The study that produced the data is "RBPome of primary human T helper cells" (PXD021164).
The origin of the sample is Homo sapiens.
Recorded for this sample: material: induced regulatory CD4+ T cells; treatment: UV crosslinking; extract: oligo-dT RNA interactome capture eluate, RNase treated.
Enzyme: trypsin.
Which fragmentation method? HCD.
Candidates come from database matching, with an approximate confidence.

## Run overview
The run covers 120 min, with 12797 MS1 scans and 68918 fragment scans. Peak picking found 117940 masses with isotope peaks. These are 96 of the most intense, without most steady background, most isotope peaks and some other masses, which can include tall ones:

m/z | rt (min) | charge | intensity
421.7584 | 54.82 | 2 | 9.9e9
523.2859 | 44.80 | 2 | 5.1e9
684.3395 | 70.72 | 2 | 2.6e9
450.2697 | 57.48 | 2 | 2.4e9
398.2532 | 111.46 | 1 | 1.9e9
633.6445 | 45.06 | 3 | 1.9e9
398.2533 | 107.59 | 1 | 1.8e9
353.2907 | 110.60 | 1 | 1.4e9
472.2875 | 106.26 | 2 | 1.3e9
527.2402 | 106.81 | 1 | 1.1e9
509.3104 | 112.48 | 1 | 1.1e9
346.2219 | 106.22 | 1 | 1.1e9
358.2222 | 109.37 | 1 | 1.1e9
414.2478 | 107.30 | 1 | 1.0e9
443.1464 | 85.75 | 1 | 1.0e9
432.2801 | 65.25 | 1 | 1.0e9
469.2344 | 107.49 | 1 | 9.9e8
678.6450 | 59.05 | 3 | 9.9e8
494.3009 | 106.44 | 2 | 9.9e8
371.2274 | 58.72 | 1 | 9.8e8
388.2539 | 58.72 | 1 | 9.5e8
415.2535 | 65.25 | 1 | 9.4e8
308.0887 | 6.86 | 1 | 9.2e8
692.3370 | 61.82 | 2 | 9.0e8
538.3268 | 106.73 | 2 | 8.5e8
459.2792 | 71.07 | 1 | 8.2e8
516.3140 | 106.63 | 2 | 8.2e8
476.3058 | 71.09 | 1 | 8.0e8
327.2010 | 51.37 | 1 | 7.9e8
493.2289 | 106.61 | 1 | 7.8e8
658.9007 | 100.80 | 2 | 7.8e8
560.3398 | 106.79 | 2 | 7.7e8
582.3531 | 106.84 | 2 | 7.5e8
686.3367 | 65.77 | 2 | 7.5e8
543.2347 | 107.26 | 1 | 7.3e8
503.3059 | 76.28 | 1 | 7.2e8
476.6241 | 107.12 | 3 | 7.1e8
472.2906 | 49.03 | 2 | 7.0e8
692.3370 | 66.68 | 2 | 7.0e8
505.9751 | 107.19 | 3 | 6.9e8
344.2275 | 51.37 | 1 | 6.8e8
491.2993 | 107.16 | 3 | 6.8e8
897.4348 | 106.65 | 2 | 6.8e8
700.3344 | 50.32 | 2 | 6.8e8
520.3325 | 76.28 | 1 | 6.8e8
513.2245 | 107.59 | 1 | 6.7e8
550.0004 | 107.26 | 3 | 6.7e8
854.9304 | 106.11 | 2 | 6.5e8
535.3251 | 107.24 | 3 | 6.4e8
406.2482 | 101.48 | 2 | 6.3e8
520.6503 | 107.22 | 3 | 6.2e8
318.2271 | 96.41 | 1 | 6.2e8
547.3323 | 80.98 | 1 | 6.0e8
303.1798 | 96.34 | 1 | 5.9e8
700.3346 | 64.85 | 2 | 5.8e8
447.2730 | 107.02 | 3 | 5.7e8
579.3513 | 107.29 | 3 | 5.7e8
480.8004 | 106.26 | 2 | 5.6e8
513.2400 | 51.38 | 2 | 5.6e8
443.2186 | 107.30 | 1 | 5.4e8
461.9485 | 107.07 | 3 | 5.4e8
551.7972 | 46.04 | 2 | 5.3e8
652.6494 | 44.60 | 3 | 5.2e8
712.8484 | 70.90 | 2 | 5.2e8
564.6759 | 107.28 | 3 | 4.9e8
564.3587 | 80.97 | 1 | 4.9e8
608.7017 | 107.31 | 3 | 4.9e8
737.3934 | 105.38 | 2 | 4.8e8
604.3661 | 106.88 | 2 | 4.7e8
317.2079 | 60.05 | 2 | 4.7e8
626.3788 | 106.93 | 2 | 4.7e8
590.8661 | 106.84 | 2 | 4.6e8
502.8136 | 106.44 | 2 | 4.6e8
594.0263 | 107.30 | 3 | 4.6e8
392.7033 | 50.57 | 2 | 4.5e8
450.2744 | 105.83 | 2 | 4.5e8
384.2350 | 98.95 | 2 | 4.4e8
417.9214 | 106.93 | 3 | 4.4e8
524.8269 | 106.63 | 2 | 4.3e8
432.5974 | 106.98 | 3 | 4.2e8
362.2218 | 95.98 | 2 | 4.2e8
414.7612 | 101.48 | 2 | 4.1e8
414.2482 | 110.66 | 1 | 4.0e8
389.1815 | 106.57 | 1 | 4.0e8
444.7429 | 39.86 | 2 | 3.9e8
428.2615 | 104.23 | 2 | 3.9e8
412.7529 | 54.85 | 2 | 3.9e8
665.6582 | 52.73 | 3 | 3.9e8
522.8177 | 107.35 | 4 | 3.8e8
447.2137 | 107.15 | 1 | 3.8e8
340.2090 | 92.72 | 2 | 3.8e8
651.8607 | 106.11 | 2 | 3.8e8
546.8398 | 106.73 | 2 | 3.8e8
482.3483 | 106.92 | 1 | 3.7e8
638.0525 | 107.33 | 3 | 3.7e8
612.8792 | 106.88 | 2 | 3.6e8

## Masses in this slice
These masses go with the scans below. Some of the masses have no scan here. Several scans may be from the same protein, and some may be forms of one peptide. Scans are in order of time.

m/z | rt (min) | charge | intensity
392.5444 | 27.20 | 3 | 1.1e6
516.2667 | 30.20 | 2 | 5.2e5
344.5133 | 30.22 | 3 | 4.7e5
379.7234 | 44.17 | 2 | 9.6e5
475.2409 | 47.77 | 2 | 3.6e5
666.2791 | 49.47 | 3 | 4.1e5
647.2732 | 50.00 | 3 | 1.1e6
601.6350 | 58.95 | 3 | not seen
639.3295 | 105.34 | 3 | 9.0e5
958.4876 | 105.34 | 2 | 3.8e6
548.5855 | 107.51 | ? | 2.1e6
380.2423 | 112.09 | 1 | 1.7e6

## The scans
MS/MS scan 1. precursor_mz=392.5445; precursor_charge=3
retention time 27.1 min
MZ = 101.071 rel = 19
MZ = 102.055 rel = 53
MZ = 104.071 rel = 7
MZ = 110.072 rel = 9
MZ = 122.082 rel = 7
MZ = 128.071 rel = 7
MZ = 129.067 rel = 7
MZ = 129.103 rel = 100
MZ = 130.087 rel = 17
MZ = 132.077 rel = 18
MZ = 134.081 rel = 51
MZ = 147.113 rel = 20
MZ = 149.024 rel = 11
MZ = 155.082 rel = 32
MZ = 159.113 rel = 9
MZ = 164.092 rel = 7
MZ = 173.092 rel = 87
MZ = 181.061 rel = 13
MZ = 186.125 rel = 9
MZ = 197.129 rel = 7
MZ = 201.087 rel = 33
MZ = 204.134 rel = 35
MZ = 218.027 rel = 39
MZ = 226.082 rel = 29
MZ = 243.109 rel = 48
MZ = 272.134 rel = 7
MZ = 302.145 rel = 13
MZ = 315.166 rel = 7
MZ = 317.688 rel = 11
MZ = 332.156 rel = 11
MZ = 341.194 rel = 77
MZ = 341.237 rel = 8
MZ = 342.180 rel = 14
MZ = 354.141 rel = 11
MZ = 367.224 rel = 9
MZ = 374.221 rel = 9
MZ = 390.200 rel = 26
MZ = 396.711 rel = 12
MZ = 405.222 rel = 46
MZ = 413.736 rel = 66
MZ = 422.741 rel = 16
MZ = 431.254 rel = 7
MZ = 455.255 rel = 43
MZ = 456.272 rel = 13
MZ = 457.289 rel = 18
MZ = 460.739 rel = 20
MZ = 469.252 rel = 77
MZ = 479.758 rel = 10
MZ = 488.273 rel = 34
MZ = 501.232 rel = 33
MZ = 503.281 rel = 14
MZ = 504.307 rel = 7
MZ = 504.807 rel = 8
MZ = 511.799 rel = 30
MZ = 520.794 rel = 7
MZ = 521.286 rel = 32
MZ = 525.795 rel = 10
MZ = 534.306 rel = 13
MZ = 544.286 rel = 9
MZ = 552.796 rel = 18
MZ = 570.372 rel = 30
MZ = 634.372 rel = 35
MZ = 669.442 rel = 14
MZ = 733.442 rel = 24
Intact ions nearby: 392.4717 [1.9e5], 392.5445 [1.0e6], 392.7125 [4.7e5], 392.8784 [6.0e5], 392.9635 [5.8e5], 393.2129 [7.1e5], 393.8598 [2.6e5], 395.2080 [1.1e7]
Top hit: AENQVLAM(+15.99)RK (prob. 99%)
Source protein: B-cell receptor-associated protein 31 (BCAP31, P51572)
Peak annotations:
y1-H2O 129.103
a2 173.092
immonium E 102.055
y5 634.372
y8++ 488.273
b2 201.087
y4 521.286
y5-CH4SO 570.372
y6 733.442
y1 147.113
immonium Q 101.071
y4-CH4SO 457.289
y9++ 552.796
y1-NH3 130.087
y7-NH3++ 422.741
y6-CH4SO 669.442
int(NQV) 342.180
y8-CH4SO++ 456.272
y5++ 317.688
y8-NH3++ 479.758
y9-NH3++ 544.286
y6++ 367.224
y7++ 431.254
y9-CH4SO++ 520.794

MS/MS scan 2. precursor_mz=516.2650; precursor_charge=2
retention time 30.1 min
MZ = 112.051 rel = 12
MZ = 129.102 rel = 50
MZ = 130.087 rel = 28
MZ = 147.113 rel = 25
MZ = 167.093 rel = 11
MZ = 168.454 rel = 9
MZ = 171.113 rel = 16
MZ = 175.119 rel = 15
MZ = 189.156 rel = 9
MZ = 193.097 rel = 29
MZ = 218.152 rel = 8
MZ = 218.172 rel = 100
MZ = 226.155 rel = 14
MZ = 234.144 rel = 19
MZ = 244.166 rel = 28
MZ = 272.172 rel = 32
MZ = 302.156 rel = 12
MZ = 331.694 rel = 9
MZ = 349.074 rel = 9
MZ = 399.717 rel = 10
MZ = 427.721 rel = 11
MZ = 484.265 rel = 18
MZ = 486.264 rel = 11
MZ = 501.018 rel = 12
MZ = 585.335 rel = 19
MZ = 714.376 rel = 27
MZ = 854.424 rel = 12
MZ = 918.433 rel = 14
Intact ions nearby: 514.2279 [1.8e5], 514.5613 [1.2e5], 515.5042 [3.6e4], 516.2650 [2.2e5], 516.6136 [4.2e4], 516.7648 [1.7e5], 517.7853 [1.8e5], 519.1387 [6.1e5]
Top hit: LGM(+15.99)EVNQPK (prob. 99%)
Source protein: Regulator of nonsense transcripts 2 (UPF2, Q9HAU5)
Peak annotations:
y1-H2O 129.102
y2 244.166
y1-NH3 130.087
y6 714.376
y1 147.113
y5 585.335
precursor-CH4SO++ 484.265
b2 171.113
y2-H2O 226.155
y8 918.433
y4 486.264

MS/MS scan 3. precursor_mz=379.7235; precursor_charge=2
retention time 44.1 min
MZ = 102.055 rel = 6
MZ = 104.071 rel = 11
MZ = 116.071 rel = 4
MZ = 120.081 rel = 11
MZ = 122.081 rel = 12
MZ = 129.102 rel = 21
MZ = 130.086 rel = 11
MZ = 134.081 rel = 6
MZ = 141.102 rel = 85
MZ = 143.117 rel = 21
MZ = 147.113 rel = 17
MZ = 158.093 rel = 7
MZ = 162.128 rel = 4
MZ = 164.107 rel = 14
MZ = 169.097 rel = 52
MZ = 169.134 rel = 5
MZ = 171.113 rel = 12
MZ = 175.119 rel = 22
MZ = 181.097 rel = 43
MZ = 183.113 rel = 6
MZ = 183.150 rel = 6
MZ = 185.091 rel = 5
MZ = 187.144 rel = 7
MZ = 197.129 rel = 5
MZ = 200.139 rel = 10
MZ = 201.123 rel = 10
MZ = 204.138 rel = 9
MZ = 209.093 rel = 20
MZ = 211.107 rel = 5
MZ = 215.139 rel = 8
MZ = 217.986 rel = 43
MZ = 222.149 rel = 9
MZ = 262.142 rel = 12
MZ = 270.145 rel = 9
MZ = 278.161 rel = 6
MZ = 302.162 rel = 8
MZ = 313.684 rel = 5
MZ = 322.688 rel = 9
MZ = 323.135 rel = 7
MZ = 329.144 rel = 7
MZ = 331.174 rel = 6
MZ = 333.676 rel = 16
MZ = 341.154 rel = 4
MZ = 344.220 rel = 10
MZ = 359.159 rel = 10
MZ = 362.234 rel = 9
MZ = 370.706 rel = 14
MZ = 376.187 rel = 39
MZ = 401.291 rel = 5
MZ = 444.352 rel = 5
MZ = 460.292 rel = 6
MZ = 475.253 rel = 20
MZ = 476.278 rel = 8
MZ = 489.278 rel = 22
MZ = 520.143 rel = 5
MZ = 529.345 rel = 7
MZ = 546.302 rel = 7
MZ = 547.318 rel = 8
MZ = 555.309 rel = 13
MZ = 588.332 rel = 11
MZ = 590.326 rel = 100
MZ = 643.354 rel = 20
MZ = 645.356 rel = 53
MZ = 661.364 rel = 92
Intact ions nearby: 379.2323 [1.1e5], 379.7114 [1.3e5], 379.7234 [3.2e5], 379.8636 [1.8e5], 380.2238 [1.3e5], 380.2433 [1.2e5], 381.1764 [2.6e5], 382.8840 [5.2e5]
Top hit: LGLVNDK (prob. 99%)
Source protein: Regulator of nonsense transcripts 2 (UPF2, Q9HAU5)
Peak annotations:
y6 645.356
y3 376.187
a2 143.117
y1-H2O 129.102
y4 475.253
y1 147.113
y2 262.142
b2 171.113
y5 588.332
y1-NH3 130.086
y3-NH3 359.159

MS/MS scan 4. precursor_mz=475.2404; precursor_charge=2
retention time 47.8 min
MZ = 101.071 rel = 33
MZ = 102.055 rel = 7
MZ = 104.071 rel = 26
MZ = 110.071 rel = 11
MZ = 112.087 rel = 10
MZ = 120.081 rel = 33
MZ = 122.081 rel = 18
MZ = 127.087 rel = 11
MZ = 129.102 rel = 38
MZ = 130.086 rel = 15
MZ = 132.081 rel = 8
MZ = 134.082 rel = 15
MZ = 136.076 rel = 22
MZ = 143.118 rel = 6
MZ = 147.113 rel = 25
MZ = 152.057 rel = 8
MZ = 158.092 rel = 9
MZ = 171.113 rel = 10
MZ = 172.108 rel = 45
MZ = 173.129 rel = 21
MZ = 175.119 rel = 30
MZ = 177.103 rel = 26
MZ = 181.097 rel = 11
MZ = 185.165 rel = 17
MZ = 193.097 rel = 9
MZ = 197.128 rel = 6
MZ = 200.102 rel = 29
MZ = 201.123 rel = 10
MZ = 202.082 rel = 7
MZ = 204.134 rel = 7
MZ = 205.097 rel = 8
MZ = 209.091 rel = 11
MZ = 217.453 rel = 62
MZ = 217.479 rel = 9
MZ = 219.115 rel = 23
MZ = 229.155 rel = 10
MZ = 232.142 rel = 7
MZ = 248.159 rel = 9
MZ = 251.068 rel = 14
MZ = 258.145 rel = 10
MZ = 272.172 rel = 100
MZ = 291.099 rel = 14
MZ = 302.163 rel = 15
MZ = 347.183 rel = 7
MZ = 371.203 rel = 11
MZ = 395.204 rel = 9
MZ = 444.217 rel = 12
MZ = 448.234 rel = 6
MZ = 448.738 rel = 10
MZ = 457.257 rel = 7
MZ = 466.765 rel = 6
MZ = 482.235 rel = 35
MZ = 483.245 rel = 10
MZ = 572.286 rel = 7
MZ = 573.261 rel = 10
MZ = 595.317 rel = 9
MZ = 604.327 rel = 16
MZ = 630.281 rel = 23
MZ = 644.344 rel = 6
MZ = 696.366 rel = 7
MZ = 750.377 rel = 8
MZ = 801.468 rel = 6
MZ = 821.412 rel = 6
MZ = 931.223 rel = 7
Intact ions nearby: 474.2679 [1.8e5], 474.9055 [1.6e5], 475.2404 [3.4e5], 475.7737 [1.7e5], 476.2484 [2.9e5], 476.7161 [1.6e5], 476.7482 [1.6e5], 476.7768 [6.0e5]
Top hit: no confident match

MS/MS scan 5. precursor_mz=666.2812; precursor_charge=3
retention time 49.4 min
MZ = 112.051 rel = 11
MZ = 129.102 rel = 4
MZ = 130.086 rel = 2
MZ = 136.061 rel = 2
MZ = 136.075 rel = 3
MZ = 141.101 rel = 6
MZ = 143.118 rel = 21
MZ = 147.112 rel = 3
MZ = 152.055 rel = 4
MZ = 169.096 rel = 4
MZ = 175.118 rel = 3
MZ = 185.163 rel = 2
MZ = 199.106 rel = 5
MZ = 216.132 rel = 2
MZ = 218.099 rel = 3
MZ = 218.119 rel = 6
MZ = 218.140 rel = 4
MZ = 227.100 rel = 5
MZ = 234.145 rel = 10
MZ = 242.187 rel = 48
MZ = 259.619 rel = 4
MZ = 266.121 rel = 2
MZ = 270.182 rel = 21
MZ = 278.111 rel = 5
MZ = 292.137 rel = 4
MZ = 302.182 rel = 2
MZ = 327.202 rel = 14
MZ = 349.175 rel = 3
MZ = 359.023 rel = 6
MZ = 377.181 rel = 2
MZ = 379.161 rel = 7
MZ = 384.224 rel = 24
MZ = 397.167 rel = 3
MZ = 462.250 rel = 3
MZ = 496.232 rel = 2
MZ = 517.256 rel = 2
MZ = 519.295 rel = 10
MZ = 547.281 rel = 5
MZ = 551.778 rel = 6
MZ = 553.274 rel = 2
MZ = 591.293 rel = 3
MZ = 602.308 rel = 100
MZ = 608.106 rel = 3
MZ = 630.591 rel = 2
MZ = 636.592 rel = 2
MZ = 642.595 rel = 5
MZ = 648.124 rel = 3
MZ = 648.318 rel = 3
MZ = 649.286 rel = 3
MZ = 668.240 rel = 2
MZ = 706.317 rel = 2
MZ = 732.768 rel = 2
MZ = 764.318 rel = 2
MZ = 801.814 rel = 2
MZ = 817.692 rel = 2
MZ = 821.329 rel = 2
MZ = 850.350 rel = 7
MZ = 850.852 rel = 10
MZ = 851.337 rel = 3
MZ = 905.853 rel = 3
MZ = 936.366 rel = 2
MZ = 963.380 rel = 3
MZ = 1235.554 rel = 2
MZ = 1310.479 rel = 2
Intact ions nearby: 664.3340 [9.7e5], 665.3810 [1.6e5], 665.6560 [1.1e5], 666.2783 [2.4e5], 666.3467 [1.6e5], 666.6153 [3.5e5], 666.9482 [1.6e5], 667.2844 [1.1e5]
Top hit: APEPH(+57.02)VEEDDDDELDSK (prob. 25%) or APEPHVEE(+57.02)DDDDELDSK (prob. 5%) or APEPHVE(+57.02)EDDDDELDSK (prob. 5%)
Positional isomers that this scan does not fully resolve.
Source protein: Rho GDP-dissociation inhibitor 2 (ARHGDIB, P52566), if the peptide is right
Peak annotations under the best match:
y2 234.145
y14++ 13C 850.852
y14++ 850.350
a2 141.101
y16+++ 642.595
y1-H2O 129.102
b2 169.096
y5 591.293
y3 349.175
y4 462.250
y1 147.112
y16++ 963.380
y15-H2O++ 905.853
y6 706.317
y2-H2O 216.132
y8 936.366
y7 821.329
y13++ 801.814
b4-H2O 377.181
y1-NH3 130.086

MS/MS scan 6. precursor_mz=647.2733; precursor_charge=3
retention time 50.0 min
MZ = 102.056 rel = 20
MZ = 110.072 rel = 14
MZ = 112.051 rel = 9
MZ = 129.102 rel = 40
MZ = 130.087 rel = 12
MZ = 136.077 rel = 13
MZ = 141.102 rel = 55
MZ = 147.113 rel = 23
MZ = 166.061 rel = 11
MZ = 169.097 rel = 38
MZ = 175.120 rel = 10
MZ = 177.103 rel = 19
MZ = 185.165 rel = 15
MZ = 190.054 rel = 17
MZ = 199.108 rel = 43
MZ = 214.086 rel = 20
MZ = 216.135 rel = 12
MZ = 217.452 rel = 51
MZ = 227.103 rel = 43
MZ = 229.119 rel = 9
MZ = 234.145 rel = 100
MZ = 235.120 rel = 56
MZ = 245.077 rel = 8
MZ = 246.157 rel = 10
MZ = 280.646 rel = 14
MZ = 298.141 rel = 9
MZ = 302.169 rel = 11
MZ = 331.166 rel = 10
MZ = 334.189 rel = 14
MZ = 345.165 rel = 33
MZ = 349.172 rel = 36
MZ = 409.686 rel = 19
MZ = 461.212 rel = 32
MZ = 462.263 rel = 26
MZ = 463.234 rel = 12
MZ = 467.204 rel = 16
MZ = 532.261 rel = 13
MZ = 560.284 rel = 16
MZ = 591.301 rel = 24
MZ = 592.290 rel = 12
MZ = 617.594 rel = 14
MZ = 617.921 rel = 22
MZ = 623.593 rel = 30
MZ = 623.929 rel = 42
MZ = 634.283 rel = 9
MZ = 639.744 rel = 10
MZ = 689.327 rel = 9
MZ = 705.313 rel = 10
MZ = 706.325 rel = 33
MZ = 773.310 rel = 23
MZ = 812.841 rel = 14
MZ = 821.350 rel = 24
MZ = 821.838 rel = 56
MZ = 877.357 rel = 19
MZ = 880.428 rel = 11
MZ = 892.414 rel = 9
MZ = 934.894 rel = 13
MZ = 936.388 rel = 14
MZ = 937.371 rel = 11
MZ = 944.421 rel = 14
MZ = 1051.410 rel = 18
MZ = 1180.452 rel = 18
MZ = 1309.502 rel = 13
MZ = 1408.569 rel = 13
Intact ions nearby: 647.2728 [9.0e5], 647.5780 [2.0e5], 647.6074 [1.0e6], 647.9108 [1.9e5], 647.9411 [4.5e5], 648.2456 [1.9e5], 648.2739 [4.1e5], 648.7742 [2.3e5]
Top hit: APEPHVEEDDDDELDSK (prob. 99%)
Source protein: Rho GDP-dissociation inhibitor 2 (ARHGDIB, P52566)
Peak annotations:
y2 234.145
int(PH) 235.120
y14++ 821.838
a2 141.102
int(PE-CO) 199.108
int(PE) 227.103
y16+++ 13C 623.929
y1-H2O 129.102
b2 169.097
y3 349.172
y6 706.325
int(PEPH) 461.212
y16+++ 623.593
y4 462.263
y7 821.350
y5 591.301
y1 147.113
y13++ 773.310
immonium E 102.056
y15-H2O++ 877.357
y9 1051.410
y10 1180.452
int(PEPHV) 560.284
y8 936.388
int(PHV) 334.189
y14-H2O++ 812.841
immonium H 110.072
y11 1309.502
b5 532.261
y12 1408.569
y16++ 934.894
y1-NH3 130.087
y2-H2O 216.135
int(EPHV) 463.234
y3-H2O 331.166
int(VE) 229.119
b3 298.141
int(PEPHVE) 689.327
int(ED) 245.077

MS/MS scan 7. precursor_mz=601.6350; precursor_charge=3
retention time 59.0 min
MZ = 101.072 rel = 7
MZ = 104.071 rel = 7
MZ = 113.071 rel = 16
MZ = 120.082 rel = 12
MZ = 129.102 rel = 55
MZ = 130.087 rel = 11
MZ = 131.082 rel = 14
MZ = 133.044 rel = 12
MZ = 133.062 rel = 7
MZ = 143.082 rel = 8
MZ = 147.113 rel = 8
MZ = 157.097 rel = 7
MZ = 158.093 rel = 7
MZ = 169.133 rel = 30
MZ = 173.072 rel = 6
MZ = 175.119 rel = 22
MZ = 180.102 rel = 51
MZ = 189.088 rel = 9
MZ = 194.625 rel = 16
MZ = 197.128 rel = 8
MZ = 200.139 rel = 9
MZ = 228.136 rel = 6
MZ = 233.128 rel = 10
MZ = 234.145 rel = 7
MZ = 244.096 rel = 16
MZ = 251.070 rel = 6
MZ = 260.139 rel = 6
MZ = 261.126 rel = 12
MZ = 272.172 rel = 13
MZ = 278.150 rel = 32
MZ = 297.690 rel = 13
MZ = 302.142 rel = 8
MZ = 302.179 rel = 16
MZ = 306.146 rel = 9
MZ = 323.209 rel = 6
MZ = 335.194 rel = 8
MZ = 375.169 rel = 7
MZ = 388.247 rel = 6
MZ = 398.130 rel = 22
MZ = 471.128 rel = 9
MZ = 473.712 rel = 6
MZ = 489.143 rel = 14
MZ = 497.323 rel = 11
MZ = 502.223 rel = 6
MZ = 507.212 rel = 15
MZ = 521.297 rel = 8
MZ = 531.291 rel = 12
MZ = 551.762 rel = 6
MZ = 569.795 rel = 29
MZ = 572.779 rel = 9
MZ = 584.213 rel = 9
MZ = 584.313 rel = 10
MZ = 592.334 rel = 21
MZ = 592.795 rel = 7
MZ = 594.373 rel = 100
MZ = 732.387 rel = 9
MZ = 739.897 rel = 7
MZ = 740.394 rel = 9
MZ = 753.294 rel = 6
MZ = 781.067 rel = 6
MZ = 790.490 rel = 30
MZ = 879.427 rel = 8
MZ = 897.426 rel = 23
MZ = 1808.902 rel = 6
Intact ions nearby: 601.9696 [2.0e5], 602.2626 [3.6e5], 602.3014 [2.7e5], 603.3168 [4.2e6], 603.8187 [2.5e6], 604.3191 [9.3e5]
Top hit: LM(+15.99)NEFTNM(+15.99)PVPPKPR (prob. 99%)
Source protein: Ubiquitin carboxyl-terminal hydrolase 10 (USP10, Q14694)
Peak annotations:
y5 594.373
y7 790.490
y1 175.119
y5++ 297.690
y2 272.172
immonium F 120.082
b2 261.126
y4 497.323
a2 233.128
b2-CH4SO 197.128
b3 375.169
y1-NH3 158.093
int(PPK) 323.209

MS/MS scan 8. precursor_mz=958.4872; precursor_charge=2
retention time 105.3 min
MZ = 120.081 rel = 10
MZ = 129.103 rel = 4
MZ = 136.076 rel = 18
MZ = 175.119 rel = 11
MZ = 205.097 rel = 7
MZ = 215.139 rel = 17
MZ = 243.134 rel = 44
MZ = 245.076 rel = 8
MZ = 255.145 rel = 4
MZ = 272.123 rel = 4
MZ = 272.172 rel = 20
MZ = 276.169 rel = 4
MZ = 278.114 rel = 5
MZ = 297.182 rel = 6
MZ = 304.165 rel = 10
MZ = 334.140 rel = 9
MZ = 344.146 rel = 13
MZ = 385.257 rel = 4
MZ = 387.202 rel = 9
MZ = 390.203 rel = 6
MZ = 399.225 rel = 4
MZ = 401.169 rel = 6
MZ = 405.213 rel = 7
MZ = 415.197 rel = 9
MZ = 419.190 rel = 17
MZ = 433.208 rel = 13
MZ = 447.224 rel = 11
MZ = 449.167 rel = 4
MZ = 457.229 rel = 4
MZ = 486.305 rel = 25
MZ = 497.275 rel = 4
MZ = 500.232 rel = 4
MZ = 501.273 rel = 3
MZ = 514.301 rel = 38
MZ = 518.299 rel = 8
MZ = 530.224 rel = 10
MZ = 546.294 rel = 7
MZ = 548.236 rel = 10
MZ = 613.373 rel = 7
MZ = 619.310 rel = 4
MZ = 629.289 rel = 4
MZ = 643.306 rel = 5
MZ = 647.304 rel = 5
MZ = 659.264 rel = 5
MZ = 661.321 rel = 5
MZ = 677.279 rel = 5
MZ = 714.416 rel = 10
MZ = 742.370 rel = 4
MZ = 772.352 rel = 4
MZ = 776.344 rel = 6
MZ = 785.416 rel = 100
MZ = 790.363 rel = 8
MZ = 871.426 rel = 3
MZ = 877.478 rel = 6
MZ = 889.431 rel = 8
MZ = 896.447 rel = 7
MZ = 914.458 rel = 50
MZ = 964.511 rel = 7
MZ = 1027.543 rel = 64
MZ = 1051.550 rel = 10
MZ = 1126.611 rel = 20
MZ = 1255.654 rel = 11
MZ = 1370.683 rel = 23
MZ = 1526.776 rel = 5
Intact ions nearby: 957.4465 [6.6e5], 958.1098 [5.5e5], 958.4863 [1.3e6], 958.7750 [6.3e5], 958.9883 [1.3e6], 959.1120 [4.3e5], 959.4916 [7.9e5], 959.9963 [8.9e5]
Top hit: IEFGVDEVIEPSDTLPR (prob. 99%)
Source protein: Ubiquitin carboxyl-terminal hydrolase 10 (USP10, Q14694)
Peak annotations:
y7 785.416
y9 1027.543
y8 914.458
b2 243.134
y4 486.305
y12 1370.683
y2 272.172
y10 1126.611
int(FGVD) 419.190
a2 215.139
int(EFGV) 433.208
int(VDE) 344.146
y1 175.119
y11 1255.654
b4 447.224
immonium F 120.081
int(FGV) 304.165
int(EFG) 334.140
b8 889.431
b7 790.363
a5 518.299
int(DE) 245.076
y8-H2O 896.447
int(FG) 205.097
b5 546.294
int(GVDE) 401.169
b3 390.203
b6 661.321
y14 1526.776
b6-H2O 643.306
int(DEVI) 457.229
int(GVD) 272.123
y3 385.257
b7-H2O 772.352
y2-NH3 255.145
b8-H2O 871.426

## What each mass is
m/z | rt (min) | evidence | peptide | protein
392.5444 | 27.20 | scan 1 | AENQVLAM(+15.99)RK | BCAP31
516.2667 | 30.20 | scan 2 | LGM(+15.99)EVNQPK | UPF2
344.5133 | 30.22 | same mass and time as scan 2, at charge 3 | LGM(+15.99)EVNQPK | UPF2
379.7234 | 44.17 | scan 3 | LGLVNDK | UPF2
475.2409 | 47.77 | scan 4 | not assigned | -
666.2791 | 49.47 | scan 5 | APEPH(+57.02)VEEDDDDELDSK (only a guess) | ARHGDIB, if the peptide is right
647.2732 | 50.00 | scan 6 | APEPHVEEDDDDELDSK | ARHGDIB
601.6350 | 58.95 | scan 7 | LM(+15.99)NEFTNM(+15.99)PVPPKPR | USP10
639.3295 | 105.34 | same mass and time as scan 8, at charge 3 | IEFGVDEVIEPSDTLPR | USP10
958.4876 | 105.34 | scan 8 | IEFGVDEVIEPSDTLPR | USP10
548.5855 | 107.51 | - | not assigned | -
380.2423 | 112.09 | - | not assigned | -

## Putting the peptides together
- Scans 2 and 3: 2 peptides of Regulator of nonsense transcripts 2 (UPF2, Q9HAU5). These scans cover residues 855-863 and 1011-1017 of its 1272 residues.
- Scans 7 and 8: 2 peptides of Ubiquitin carboxyl-terminal hydrolase 10 (USP10, Q14694). These scans cover residues 57-73 and 468-482 of its 798 residues.